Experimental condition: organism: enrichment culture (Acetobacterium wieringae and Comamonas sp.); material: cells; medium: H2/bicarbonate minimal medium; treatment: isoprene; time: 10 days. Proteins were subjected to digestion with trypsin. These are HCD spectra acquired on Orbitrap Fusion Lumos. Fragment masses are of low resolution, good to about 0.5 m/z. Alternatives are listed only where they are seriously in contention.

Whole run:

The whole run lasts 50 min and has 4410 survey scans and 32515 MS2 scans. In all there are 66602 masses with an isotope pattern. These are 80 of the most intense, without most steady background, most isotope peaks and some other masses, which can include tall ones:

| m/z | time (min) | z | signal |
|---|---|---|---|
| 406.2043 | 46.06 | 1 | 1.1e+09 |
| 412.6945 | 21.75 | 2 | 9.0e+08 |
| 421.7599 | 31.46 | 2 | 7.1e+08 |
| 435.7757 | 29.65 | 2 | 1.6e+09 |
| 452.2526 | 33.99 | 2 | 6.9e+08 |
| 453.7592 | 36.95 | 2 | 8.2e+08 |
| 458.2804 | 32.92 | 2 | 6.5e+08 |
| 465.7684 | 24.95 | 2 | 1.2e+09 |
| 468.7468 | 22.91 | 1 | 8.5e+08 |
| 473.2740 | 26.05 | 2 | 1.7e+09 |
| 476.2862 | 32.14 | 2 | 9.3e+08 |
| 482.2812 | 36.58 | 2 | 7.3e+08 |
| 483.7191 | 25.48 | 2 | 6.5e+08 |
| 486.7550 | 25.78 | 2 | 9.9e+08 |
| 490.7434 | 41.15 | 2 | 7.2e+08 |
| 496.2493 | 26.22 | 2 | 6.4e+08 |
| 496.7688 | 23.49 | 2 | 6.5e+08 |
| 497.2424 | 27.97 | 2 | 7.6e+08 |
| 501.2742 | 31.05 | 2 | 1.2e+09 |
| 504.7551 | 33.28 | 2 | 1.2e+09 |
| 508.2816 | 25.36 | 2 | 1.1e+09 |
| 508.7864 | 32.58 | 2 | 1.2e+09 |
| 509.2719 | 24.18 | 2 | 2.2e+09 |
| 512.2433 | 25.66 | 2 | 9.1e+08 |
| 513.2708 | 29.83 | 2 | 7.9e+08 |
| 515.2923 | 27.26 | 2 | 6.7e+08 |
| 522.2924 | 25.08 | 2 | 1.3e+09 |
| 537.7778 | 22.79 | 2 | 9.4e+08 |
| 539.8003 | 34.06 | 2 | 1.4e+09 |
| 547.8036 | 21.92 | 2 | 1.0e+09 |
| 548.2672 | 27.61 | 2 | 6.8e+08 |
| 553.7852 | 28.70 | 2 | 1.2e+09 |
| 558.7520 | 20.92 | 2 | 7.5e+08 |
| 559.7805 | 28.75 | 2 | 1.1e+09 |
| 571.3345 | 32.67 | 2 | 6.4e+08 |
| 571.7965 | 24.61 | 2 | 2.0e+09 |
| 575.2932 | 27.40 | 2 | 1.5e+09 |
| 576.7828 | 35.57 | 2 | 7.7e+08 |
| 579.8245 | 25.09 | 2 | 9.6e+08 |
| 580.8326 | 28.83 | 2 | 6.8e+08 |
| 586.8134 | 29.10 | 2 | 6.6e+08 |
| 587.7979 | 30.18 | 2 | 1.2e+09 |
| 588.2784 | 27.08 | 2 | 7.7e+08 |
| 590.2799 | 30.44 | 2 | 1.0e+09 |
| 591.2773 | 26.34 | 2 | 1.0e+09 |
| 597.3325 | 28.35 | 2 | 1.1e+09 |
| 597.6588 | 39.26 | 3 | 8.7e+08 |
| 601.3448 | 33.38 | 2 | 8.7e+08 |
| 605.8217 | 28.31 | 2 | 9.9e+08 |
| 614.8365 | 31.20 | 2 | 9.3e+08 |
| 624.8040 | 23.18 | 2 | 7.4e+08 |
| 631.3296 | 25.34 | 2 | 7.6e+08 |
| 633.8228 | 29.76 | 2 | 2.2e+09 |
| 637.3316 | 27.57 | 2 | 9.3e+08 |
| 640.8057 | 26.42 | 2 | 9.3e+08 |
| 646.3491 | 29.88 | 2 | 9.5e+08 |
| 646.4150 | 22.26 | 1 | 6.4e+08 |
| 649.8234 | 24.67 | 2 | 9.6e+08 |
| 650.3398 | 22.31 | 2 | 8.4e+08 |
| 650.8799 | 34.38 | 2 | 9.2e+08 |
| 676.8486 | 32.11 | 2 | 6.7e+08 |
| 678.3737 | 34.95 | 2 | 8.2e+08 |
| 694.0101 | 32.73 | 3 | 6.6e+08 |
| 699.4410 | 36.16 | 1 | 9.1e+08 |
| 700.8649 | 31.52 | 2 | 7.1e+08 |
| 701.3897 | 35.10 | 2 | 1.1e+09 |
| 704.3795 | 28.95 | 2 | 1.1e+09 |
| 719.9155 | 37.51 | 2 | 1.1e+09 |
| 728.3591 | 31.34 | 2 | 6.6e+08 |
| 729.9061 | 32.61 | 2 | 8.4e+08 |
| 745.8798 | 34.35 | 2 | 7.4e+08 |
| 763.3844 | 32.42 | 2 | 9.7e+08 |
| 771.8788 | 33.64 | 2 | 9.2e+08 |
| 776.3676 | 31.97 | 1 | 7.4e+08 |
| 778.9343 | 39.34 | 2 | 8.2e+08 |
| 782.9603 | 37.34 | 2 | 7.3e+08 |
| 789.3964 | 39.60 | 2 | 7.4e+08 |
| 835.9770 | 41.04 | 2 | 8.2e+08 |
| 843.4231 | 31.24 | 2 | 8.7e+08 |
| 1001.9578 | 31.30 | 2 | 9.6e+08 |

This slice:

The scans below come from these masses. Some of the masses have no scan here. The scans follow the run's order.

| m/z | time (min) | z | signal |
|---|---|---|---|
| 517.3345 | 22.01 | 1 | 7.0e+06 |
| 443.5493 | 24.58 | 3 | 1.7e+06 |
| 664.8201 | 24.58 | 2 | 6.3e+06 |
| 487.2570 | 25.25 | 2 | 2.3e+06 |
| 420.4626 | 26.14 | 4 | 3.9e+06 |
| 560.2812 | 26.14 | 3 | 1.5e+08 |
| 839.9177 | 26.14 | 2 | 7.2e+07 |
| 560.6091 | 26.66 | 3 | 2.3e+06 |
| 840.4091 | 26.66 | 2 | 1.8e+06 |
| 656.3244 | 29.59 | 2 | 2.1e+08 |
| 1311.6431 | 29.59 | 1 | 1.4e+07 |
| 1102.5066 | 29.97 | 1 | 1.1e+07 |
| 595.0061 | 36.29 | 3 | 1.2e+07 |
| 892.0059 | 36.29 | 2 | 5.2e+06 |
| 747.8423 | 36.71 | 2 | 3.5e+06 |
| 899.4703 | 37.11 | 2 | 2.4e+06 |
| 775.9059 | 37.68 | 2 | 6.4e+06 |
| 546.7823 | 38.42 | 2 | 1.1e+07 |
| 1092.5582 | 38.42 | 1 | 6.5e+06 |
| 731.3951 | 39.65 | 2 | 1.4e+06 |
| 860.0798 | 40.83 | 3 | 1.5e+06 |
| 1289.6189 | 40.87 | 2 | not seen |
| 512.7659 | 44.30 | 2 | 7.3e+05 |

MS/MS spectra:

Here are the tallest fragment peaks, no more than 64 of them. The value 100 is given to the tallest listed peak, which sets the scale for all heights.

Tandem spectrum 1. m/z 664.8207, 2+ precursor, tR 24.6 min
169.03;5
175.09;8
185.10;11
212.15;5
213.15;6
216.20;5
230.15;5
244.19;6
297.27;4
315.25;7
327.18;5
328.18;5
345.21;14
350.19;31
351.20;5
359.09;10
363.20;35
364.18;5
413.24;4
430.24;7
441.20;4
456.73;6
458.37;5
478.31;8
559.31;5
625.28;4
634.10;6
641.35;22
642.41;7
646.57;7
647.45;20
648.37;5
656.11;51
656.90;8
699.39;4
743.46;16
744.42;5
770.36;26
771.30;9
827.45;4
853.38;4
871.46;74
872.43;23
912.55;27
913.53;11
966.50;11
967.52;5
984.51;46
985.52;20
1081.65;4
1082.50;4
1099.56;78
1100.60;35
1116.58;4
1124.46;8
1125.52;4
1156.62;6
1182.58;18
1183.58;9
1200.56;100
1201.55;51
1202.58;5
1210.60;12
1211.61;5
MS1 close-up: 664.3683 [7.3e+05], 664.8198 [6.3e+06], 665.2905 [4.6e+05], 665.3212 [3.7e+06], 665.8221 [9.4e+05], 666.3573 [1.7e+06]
Peak identities: y1 +R = 175.09; y3 +TS = 363.20; y4 +D = 478.31; y5 +Y = 641.35; y6 +E = 770.36; y7 +T = 871.46; y8 +L = 984.51; y9 +D = 1099.56; y10 +T = 1200.56; b2 +KT = 230.15; b3 +D = 345.21; b4 +L = 458.37; b5 +T = 559.31; b8 +EYD = 966.50; y2-H2O = 244.19; y7-H2O = 853.38; y9-H2O = 1081.65; y10-H2O = 1182.58; b2-H2O = 212.15; b2-NH3 = 213.15; b3-H2O = 327.18; b3-NH3 = 328.18; b4-NH3 = 441.20; a4 = 430.24; p-H2O++ = 656.11; y3 M+1 = 364.18; y5 M+1 = 642.41; y6 M+1 = 771.30; y7 M+1 = 872.43; y8 M+1 = 985.52; y9 M+1 = 1100.60; y10 M+1 = 1201.55
Peptide matches:
1. KTDLTEYDTSR | secure

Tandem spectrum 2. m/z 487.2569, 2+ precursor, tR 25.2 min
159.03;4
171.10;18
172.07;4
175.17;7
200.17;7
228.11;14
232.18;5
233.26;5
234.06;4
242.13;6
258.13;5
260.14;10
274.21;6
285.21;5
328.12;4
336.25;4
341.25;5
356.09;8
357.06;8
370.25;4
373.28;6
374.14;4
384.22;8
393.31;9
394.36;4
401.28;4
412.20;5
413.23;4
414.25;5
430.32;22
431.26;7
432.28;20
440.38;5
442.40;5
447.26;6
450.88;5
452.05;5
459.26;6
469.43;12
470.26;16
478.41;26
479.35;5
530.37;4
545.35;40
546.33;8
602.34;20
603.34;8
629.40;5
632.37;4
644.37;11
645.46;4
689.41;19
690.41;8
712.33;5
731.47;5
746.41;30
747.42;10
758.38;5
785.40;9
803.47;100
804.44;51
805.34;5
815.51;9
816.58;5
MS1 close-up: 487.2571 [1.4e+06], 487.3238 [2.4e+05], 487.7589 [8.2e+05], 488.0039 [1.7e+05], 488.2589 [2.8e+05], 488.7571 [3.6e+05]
Peak identities: y1 +R = 175.17; y2 +V = 274.21; y3 +V = 373.28; y4 +G = 430.32; y5 +D = 545.35; y6 +G = 602.34; y7 +S = 689.41; y8 +G = 746.41; y9 +G = 803.47; b2 +GL = 171.10; b3 +G = 228.11; b4 +G = 285.21; y9-H2O = 785.40; y9-H2O++ = 393.31; a3 = 200.17; a6 = 401.28; p-H2O++ = 478.41; y4 M+1 = 431.26; y5 M+1 = 546.33; y6 M+1 = 603.34; y7 M+1 = 690.41; y8 M+1 = 747.42; y9 M+1 = 804.44
Peptide matches:
1. GLGGSGDGVVR | secure

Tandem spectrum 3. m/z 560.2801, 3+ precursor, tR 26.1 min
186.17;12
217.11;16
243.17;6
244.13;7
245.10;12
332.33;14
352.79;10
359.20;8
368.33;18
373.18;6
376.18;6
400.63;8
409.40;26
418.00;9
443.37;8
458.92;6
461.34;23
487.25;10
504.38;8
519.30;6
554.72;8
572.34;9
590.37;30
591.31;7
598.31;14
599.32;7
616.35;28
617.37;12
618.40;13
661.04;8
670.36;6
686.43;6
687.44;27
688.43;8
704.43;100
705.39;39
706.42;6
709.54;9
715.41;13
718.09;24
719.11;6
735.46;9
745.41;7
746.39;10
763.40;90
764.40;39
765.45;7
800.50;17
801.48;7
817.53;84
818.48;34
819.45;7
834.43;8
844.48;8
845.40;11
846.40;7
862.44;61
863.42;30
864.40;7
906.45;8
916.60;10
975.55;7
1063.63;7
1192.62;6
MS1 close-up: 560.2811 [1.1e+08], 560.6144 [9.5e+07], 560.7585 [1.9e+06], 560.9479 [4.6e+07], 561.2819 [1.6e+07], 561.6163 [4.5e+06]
Peak identities: y3 +GKK = 332.33; y4 +E = 461.34; y5 +E = 590.37; y6 +N = 704.43; y6++ = 352.79; y7 +L = 817.53; y7++ = 409.40; y8 +V = 916.60; y8++ = 458.92; y9 +F = 1063.63; y10 +E = 1192.62; y11++ +K = 661.04; y12++ +N = 718.09; b2 +DE = 245.10; b3 +N = 359.20; b4 +K = 487.25; b4++ = 244.13; b5 +E = 616.35; b6 +F = 763.40; b7 +V = 862.44; b8 +L = 975.55; y4-H2O = 443.37; y5-H2O = 572.34; y6-H2O = 686.43; y6-NH3 = 687.44; y7-NH3 = 800.50; b5-H2O = 598.31; b6-H2O = 745.41; b6-NH3 = 746.39; b7-H2O = 844.48; b7-NH3 = 845.40; a2 = 217.11; y5 M+1 = 591.31; b5 M+1 = 617.37; y6-NH3 M+1 = 688.43; y6 M+1 = 705.39; b6 M+1 = 764.40; y7-NH3 M+1 = 801.48; y7 M+1 = 818.48; b7-NH3 M+1 = 846.40; b7 M+1 = 863.42
Peptide matches:
1. DENKEFVLNEEGKK | secure

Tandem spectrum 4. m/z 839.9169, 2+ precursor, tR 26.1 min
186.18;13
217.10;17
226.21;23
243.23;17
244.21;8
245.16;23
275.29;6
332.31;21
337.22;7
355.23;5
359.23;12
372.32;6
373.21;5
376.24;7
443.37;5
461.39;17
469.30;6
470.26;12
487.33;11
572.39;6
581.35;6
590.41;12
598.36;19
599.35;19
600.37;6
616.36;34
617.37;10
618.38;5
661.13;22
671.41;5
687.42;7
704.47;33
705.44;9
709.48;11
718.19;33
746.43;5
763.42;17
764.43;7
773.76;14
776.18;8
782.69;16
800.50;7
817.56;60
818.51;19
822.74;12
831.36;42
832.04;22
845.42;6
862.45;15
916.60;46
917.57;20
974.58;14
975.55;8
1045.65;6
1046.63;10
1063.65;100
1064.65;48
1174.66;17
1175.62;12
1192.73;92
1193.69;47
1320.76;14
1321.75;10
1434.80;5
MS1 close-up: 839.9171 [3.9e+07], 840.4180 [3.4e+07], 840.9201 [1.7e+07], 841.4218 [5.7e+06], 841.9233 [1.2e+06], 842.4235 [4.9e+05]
Same neutral mass as scan 3, at another charge and at about the same time. Shared peaks include scan 3's y5, y6, y7, y8, y9, y10, y11++ and y12++.
Peak identities: y2 +KK = 275.29; y3 +G = 332.31; y4 +E = 461.39; y5 +E = 590.41; y6 +N = 704.47; y7 +L = 817.56; y8 +V = 916.60; y9 +F = 1063.65; y10 +E = 1192.73; y11 +K = 1320.76; y11++ = 661.13; y12 +N = 1434.80; y12++ = 718.19; y13++ +E = 782.69; b2 +DE = 245.16; b3 +N = 359.23; b4 +K = 487.33; b5 +E = 616.36; b6 +F = 763.42; b7 +V = 862.45; y4-H2O = 443.37; y5-H2O = 572.39; y6-NH3 = 687.42; y7-NH3 = 800.50; y9-H2O = 1045.65; y9-NH3 = 1046.63; y10-H2O = 1174.66; b4-H2O = 469.30; b4-NH3 = 470.26; b5-H2O = 598.36; b5-NH3 = 599.35; b6-NH3 = 746.43; b7-NH3 = 845.42; a2 = 217.10; p-H2O++ = 831.36; b5-NH3 M+1 = 600.37; b5 M+1 = 617.37; y6 M+1 = 705.44; b6 M+1 = 764.43; y7 M+1 = 818.51; y8 M+1 = 917.57; y9 M+1 = 1064.65; y10-H2O M+1 = 1175.62; y10 M+1 = 1193.69; y11 M+1 = 1321.75
Peptide matches:
1. DENKEFVLNEEGKK | secure

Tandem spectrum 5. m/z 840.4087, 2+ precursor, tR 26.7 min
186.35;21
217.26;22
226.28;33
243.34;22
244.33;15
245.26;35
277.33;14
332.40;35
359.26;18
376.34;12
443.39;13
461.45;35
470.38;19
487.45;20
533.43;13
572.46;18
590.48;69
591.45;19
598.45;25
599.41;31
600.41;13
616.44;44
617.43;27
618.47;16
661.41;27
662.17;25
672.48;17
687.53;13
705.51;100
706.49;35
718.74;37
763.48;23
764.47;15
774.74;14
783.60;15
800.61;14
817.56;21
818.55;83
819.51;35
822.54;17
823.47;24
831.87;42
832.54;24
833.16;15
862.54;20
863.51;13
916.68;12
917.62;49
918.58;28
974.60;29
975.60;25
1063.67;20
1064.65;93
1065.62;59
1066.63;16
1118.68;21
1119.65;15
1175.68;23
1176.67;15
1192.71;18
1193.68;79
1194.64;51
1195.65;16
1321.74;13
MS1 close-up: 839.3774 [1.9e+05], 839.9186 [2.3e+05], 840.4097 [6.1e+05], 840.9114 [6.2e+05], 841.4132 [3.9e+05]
Compared with scan 4, this peptide measures about 0.98 Da heavier. Recurring here: that scan's b4, b5, b6, b7, y3, y4, y5 and y11++.
Peak identities: y3 +GKK = 332.40; y4 +E = 461.45; y5 +E = 590.48; y6 +N(+0.98) = 705.51; y7 +L = 818.55; y8 +V = 917.62; y9 +F = 1064.65; y10 +E = 1193.68; y11 +K = 1321.74; y11++ = 661.41; y12++ +N = 718.74; b2 +DE = 245.26; b3 +N = 359.26; b4 +K = 487.45; b5 +E = 616.44; b6 +F = 763.48; b7 +V = 862.54; y4-H2O = 443.39; y5-H2O = 572.46; y6-H2O = 687.53; y7-H2O = 800.61; b4-NH3 = 470.38; b5-H2O = 598.45; b5-NH3 = 599.41; a2 = 217.26; p-H2O++ = 831.87; y5 M+1 = 591.45; b5-NH3 M+1 = 600.41; y6 M+1 = 706.49; b6 M+1 = 764.47; y7 M+1 = 819.51; b7 M+1 = 863.51; y8 M+1 = 918.58; y9 M+1 = 1065.62; y10 M+1 = 1194.64
Peptide matches:
1. DENKEFVLN(+0.98)EEGKK | secure

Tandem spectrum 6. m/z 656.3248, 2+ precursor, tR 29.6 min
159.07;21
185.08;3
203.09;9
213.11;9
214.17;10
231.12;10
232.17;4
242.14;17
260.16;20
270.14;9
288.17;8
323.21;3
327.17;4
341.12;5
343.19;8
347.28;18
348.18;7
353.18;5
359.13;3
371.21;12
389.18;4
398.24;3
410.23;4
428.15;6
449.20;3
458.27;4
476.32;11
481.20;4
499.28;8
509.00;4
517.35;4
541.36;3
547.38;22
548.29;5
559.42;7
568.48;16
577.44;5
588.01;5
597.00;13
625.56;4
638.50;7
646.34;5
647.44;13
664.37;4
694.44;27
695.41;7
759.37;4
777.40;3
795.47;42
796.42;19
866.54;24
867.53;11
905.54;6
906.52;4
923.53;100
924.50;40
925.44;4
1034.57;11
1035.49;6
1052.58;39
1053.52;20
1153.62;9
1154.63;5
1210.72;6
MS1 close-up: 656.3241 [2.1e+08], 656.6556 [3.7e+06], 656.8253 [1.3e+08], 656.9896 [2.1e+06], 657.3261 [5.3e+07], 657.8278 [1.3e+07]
Peak identities: y3 +SIK = 347.28; y4 +E = 476.32; y5 +A = 547.38; y6 +F = 694.44; y7 +T = 795.47; y7++ = 398.24; y8 +A = 866.54; y9 +G = 923.53; y10 +E = 1052.58; y11 +T = 1153.62; y11++ = 577.44; y12 +G = 1210.72; b2 +TG = 159.07; b4 +TE = 389.18; b6 +GA = 517.35; y4-H2O = 458.27; y7-H2O = 777.40; y9-H2O = 905.54; y11-H2O++ = 568.48; y12-H2O++ = 597.00; b3-H2O = 242.14; b4-H2O = 371.21; b5-H2O = 428.15; b6-H2O = 499.28; b3 or y2 = 260.16; y10-H2O or b11-H2O = 1034.57; p-H2O++ = 647.44; y5 M+1 = 548.29; y6 M+1 = 695.41; y7 M+1 = 796.42; y8 M+1 = 867.53; y9 M+1 = 924.50; y10 M+1 = 1053.52; y11 M+1 = 1154.63
Peptide matches:
1. TGTEGATFAESIK | secure

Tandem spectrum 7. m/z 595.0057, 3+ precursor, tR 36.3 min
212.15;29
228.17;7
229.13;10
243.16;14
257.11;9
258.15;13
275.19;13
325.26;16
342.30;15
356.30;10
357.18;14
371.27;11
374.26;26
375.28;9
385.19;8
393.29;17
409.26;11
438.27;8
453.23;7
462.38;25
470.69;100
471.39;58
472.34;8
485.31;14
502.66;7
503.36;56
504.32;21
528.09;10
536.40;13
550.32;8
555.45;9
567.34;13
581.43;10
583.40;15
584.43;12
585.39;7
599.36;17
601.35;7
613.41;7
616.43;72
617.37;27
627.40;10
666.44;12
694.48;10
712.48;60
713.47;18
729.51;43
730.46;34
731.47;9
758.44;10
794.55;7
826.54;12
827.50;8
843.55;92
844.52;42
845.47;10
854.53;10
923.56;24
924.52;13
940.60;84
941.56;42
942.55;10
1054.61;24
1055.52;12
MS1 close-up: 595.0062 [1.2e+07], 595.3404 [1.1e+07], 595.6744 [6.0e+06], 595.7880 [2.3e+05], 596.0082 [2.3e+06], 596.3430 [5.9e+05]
Peak identities: y2 +QK = 275.19; y3 +V = 374.26; y4 +E = 503.36; y5 +I = 616.43; y6 +L = 729.51; y9++ +MPN = 536.40; b3 +IKE = 371.27; b5 +VI = 583.40; b6 +E = 712.48; b9 +MPN = 1054.61; y3-H2O = 356.30; y4-H2O = 485.31; y5-NH3 = 599.36; b4-NH3 = 453.23; b6-H2O = 694.48; a5 = 555.45; y8++ or b8++ = 470.69; y7 or b7 = 843.55; y8-NH3 or b8-NH3 = 923.56; y8 or b8 = 940.60; y3 M+1 = 375.28; y4 M+1 = 504.32; y5 M+1 = 617.37; b6 M+1 = 713.47; b9 M+1 = 1055.52
Peptide matches:
1. IKEVIEMPNLIEVQK | secure

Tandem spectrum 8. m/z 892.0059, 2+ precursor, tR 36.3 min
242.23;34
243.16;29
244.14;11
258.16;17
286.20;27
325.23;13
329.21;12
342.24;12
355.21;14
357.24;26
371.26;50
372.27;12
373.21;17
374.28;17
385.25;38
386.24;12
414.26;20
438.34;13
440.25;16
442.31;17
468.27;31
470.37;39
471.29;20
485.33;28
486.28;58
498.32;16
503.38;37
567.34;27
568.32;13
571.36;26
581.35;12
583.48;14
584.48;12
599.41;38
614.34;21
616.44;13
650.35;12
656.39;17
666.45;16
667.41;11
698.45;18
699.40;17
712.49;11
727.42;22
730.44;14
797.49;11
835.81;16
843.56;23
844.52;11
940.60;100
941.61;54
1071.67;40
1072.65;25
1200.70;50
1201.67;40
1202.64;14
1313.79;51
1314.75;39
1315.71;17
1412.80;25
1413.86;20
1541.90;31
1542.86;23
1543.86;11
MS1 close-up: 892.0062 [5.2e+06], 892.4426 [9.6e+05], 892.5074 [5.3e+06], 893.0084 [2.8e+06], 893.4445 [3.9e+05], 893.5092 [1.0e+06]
The same neutral mass as scan 7, in a different charge state and at about the same time. The peaks in common include that scan's b3, b5, b6, y3, y4 and y5.
Peak identities: y3 +VQK = 374.28; y4 +E = 503.38; y5 +I = 616.44; y8 +PNL = 940.60; y9 +M = 1071.67; y10 +E = 1200.70; y11 +I = 1313.79; y12 +V = 1412.80; y13 +E = 1541.90; y14++ +K = 835.81; b2 +IK = 242.23; b3 +E = 371.26; b4 +V = 470.37; b5 +I = 583.48; b6 +E = 712.49; y2-NH3 = 258.16; y3-NH3 = 357.24; y4-H2O = 485.33; y4-NH3 = 486.28; y5-NH3 = 599.41; a4 = 442.31; y7 or b7 = 843.56; b3 M+1 = 372.27; y8 M+1 = 941.61; y9 M+1 = 1072.65; y10 M+1 = 1201.67; y11 M+1 = 1314.75; y12 M+1 = 1413.86; y13 M+1 = 1542.86
Peptide matches:
1. IKEVIEMPNLIEVQK | secure

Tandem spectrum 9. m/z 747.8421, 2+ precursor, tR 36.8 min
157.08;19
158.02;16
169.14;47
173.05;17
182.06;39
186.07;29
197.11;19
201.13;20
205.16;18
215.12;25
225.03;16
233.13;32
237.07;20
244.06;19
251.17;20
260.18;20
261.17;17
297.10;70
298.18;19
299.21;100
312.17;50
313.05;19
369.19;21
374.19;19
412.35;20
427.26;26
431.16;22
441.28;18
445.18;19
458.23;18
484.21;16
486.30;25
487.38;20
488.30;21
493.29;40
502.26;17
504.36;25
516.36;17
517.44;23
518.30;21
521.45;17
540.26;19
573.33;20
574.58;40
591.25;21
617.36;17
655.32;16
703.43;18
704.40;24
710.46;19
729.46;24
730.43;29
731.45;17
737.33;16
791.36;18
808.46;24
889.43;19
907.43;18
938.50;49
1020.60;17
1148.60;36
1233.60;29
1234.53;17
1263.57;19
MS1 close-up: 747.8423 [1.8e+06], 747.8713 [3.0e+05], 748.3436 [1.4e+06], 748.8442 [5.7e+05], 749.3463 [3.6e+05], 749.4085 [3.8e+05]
Peak identities: y1 +Y = 182.06; y2 +D = 297.10; y4 +PV = 493.29; y6 +ED = 737.33; b2 +NA = 186.07; b3 +I = 299.21; b4 +I = 412.35; b2-NH3 = 169.14; a7 = 730.43
Peptide matches:
1. NAIISC(+57.02)VEDPVDY | probable

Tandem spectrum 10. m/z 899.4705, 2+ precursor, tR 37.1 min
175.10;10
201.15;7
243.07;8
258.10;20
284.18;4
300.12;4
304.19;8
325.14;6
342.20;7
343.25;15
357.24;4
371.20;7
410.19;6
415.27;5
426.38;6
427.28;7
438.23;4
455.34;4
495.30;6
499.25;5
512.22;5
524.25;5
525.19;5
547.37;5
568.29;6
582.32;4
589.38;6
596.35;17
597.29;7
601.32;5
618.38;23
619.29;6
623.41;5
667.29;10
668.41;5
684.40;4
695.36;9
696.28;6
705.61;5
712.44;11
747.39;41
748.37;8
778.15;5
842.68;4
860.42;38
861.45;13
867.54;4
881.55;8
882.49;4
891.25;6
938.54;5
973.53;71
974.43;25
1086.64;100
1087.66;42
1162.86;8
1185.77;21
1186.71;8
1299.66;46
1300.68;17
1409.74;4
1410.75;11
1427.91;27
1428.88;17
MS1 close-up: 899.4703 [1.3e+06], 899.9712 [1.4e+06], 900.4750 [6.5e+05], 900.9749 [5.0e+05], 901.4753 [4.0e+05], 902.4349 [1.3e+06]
Peak identities: y1 +R = 175.10; y2 +E = 304.19; y4 +NE = 547.37; y5 +A = 618.38; y6 +E = 747.39; y7 +I = 860.42; y8 +L = 973.53; y9 +I = 1086.64; y10 +V = 1185.77; y11 +N = 1299.66; y12 +Q = 1427.91; b2 +AE = 201.15; b3 +G = 258.10; b4 +I = 371.20; b5 +Q = 499.25; b7 +NV = 712.44; b9 +IL = 938.54; y3-H2O = 415.27; y5-NH3 = 601.32; y12-H2O = 1409.74; y12-NH3 = 1410.75; b6-NH3 = 596.35; b7-NH3 = 695.36; b11-H2O = 1162.86; a4 = 343.25; a7 = 684.40; b6-NH3 M+1 = 597.29; y5 M+1 = 619.29; y6 M+1 = 748.37; y7 M+1 = 861.45; y8 M+1 = 974.43; y9 M+1 = 1087.66; y10 M+1 = 1186.71; y11 M+1 = 1300.68; y12 M+1 = 1428.88
Peptide matches:
1. AEGIQNVILIEANEER | secure

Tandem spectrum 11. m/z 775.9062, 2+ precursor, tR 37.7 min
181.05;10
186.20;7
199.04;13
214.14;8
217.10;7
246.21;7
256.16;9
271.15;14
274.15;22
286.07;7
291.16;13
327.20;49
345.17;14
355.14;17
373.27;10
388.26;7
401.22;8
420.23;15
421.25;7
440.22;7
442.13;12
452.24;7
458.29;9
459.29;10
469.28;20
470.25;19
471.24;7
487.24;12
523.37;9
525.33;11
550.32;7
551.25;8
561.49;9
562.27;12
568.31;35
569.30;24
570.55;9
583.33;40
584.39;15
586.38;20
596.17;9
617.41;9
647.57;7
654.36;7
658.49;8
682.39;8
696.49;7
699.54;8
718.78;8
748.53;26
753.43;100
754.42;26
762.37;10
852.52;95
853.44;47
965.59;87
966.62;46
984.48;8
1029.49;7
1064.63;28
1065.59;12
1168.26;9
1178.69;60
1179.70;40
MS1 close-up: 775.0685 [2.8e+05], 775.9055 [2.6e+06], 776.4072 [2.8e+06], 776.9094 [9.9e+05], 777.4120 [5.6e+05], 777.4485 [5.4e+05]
Peak identities: y3 +GSK = 291.16; y4 +E = 420.23; y5 +Y = 583.33; y6 +L = 696.49; y7 +G = 753.43; y8 +V = 852.52; y9 +I = 965.59; y10 +V = 1064.63; y11 +N = 1178.69; b2 +ES = 217.10; b3 +G = 274.15; b4 +V = 373.27; b5 +N = 487.24; b6 +V = 586.38; b7 +I = 699.54; b2-H2O = 199.04; b3-H2O = 256.16; b4-H2O = 355.14; b5-H2O = 469.28; b6-H2O = 568.31; b7-NH3 = 682.39; a3 = 246.21; a4 = 345.17; a5 = 459.29; y5 M+1 = 584.39; y7 M+1 = 754.42; y8 M+1 = 853.44; y9 M+1 = 966.62; y10 M+1 = 1065.59; y11 M+1 = 1179.70
Peptide matches:
1. ESGVNVIVGLYEGSK | secure

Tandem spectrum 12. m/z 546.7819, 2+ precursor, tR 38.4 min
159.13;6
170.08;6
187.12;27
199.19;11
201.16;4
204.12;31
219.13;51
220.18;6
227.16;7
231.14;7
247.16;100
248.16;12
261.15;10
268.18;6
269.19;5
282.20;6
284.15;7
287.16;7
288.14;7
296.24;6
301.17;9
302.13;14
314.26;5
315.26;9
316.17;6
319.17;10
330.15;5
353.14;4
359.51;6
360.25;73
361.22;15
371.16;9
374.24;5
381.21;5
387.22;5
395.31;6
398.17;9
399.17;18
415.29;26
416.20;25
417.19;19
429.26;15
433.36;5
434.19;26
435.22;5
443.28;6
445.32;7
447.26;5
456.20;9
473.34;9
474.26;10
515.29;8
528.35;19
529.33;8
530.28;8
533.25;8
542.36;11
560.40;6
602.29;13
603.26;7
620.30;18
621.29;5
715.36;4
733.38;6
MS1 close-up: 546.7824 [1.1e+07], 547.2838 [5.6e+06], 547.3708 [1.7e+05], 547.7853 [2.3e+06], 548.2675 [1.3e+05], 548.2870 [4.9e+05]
Peak identities: y2 +GQ = 204.12; y3 +D = 319.17; y4 +D = 434.19; y5 +V = 533.25; y6 +S = 620.30; y7 +I = 733.38; b2 +VF = 247.16; b3 +L = 360.25; b4 +I = 473.34; b5 +S = 560.40; y2-NH3 = 187.12; y3-H2O = 301.17; y3-NH3 = 302.13; y5-H2O = 515.29; y6-H2O = 602.29; y7-H2O = 715.36; b5-H2O = 542.36; a2 = 219.13; a4 = 445.32; b3 M+1 = 361.22; y4 M+1 = 435.22; y6 M+1 = 621.29
Peptide matches:
1. VFLISVDDGQ | secure

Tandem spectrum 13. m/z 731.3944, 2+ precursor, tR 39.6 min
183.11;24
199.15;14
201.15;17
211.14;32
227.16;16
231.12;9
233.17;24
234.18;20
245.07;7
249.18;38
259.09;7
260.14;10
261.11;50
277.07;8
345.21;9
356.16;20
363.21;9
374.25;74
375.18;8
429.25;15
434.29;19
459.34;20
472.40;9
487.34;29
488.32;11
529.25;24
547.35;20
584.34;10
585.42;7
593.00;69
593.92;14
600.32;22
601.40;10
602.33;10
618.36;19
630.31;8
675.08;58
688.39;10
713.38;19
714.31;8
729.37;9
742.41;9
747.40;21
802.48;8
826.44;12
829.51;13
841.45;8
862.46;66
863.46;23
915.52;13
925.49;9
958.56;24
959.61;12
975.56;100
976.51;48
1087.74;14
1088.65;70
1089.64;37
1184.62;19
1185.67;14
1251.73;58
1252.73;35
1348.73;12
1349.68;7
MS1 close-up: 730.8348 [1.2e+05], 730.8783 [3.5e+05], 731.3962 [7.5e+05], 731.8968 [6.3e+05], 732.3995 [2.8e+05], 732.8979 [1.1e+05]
Peak identities: y2 +SK = 234.18; y3 +E = 363.21; y4 +A = 434.29; y5 +L = 547.35; y6 +A = 618.36; y7 +E = 747.40; y8 +D = 862.46; y9 +I = 975.56; y10 +I = 1088.65; y11 +Y = 1251.73; y12 +P = 1348.73; y12++ = 675.08; b2 +LP = 211.14; b3 +Y = 374.25; b4 +I = 487.34; b5 +I = 600.32; b8 +DEA = 915.52; y3-H2O = 345.21; y5-H2O = 529.25; y7-H2O = 729.37; y9-NH3 = 958.56; b3-H2O = 356.16; b7-H2O = 826.44; a2 = 183.11; a4 = 459.34; b3 M+1 = 375.18; y8 M+1 = 863.46; y9-NH3 M+1 = 959.61; y9 M+1 = 976.51; y10 M+1 = 1089.64; y11 M+1 = 1252.73; y12 M+1 = 1349.68
Peptide matches:
1. LPYIIDEALAESK | secure

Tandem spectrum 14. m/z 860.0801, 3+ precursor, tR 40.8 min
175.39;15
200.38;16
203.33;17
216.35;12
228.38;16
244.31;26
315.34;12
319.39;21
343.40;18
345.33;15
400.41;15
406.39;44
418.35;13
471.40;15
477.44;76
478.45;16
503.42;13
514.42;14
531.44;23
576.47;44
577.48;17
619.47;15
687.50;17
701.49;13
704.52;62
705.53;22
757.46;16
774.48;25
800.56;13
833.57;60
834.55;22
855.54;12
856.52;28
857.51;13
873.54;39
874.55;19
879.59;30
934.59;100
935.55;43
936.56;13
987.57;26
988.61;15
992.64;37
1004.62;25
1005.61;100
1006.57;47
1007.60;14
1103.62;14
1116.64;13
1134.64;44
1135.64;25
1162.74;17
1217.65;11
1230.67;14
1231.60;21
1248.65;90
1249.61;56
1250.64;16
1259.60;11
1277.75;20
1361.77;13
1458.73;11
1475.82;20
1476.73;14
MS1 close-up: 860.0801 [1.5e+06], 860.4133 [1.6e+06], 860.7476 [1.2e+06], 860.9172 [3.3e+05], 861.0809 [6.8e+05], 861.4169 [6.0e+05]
Peak identities: y1 +R = 175.39; y3 +GS = 319.39; y4 +S = 406.39; y5 +A = 477.44; y6 +V = 576.47; y7 +Q = 704.52; y8 +E = 833.57; y9 +T = 934.59; y10 +A = 1005.61; y11 +E = 1134.64; y12 +N = 1248.65; y13 +I = 1361.77; y14 +N = 1475.82; b2 +MA = 203.33; b4 +TN = 418.35; b5 +I = 531.44; b7 +NE = 774.48; b9 +VM = 1004.62; b10 +V = 1103.62; b11 +N = 1217.65; y2-H2O = 244.31; y7-NH3 = 687.50; y11-H2O = 1116.64; y12-H2O = 1230.67; b5-NH3 = 514.42; b7-NH3 = 757.46; b8-H2O = 855.54; b8-NH3 = 856.52; a5 or y10++ = 503.42; b8 or b16++ = 873.54; b9-NH3 or y10-H2O = 987.57; y5 M+1 = 478.45; y6 M+1 = 577.48; y7 M+1 = 705.53; y8 M+1 = 834.55; b8-NH3 M+1 = 857.51; y9 M+1 = 935.55; y10 M+1 = 1006.57; y11 M+1 = 1135.64; y12 M+1 = 1249.61; y14 M+1 = 1476.73
Peptide matches:
1. MATNINEVMVNINEATEQVASGSR | secure

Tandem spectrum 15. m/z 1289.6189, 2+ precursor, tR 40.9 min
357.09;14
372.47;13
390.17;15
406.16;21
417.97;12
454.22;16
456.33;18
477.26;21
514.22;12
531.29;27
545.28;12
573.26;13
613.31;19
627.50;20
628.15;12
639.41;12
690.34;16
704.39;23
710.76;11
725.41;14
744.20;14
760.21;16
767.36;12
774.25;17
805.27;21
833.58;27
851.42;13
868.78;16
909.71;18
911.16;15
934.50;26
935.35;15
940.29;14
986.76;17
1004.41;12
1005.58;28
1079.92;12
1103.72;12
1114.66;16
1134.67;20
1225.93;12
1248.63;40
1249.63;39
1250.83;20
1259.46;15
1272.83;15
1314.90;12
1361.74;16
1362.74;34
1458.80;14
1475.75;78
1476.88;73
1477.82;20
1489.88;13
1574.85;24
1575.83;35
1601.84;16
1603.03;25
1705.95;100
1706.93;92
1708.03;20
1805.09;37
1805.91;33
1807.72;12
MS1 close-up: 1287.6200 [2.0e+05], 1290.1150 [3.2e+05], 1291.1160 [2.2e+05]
Same neutral mass as scan 14, at another charge and at about the same time. Recurring here: that scan's y7, y8, y9, y10, y11, y12, y13 and y14.
Peak identities: y4 = 406.16; y5 +A = 477.26; y7 +QV = 704.39; y8 +E = 833.58; y9 +T = 934.50; y10 +A = 1005.58; y11 +E = 1134.67; y12 +N = 1248.63; y13 +I = 1361.74; y14 +N = 1475.75; y15 +V = 1574.85; y16 +M = 1705.95; y17 +V = 1805.09; b5 = 531.29; b7 +NE = 774.25; b9 +VM = 1004.41; b10 +V = 1103.72; b5-NH3 = 514.22; a4 = 390.17; y9 M+1 = 935.35; y12 M+1 = 1249.63; y14 M+1 = 1476.88; y16 M+1 = 1706.93; y17 M+1 = 1805.91
Peptide matches:
1. MATNINEVMVNINEATEQVASGSR | secure

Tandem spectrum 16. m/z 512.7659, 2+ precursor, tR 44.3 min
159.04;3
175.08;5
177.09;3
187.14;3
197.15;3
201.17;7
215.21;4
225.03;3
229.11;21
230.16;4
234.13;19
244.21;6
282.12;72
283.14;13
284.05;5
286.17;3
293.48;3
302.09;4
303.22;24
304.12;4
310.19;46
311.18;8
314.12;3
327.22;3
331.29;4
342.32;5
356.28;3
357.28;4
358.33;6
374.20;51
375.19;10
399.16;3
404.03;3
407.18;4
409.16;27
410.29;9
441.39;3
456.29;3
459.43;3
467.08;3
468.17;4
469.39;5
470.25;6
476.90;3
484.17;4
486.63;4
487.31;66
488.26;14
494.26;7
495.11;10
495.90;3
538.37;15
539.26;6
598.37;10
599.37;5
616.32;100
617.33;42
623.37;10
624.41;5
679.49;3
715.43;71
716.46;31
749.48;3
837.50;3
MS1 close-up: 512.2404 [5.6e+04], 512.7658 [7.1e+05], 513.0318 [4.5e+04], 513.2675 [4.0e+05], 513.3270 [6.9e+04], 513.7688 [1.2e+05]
Peak identities: y1 +R = 175.08; y2 +Q = 303.22; y3 +A = 374.20; y4 +L = 487.31; y5 +E = 616.32; b3 +RDH = 409.16; b4 +E = 538.37; y2-NH3 = 286.17; y3-H2O = 356.28; y3-NH3 = 357.28; y4-NH3 = 470.25; y5-H2O = 598.37; a5 = 623.37; y3 M+1 = 375.19; b3 M+1 = 410.29; y4 M+1 = 488.26; b4 M+1 = 539.26; y5 M+1 = 617.33
Peptide matches:
1. RDHELAQR | favoured

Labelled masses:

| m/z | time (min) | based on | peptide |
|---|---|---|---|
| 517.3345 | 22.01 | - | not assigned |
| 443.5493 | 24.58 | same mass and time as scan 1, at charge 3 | KTDLTEYDTSR |
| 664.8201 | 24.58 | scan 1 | KTDLTEYDTSR |
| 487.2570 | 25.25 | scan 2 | GLGGSGDGVVR |
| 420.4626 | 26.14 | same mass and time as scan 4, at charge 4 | DENKEFVLNEEGKK |
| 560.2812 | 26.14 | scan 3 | DENKEFVLNEEGKK |
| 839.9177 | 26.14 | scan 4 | DENKEFVLNEEGKK |
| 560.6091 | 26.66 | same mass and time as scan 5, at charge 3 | DENKEFVLN(+0.98)EEGKK |
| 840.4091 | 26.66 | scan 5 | DENKEFVLN(+0.98)EEGKK |
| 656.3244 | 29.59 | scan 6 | TGTEGATFAESIK |
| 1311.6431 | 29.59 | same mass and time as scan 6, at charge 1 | TGTEGATFAESIK |
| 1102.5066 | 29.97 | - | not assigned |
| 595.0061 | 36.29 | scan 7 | IKEVIEMPNLIEVQK |
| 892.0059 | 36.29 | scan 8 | IKEVIEMPNLIEVQK |
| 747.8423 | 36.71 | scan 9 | NAIISC(+57.02)VEDPVDY |
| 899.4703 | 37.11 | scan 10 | AEGIQNVILIEANEER |
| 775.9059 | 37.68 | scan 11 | ESGVNVIVGLYEGSK |
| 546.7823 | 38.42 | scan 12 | VFLISVDDGQ |
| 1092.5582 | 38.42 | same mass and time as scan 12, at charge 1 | VFLISVDDGQ |
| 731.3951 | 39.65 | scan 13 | LPYIIDEALAESK |
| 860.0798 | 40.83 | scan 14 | MATNINEVMVNINEATEQVASGSR |
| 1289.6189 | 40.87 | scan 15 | MATNINEVMVNINEATEQVASGSR |
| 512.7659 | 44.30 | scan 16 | RDHELAQR (uncertain) |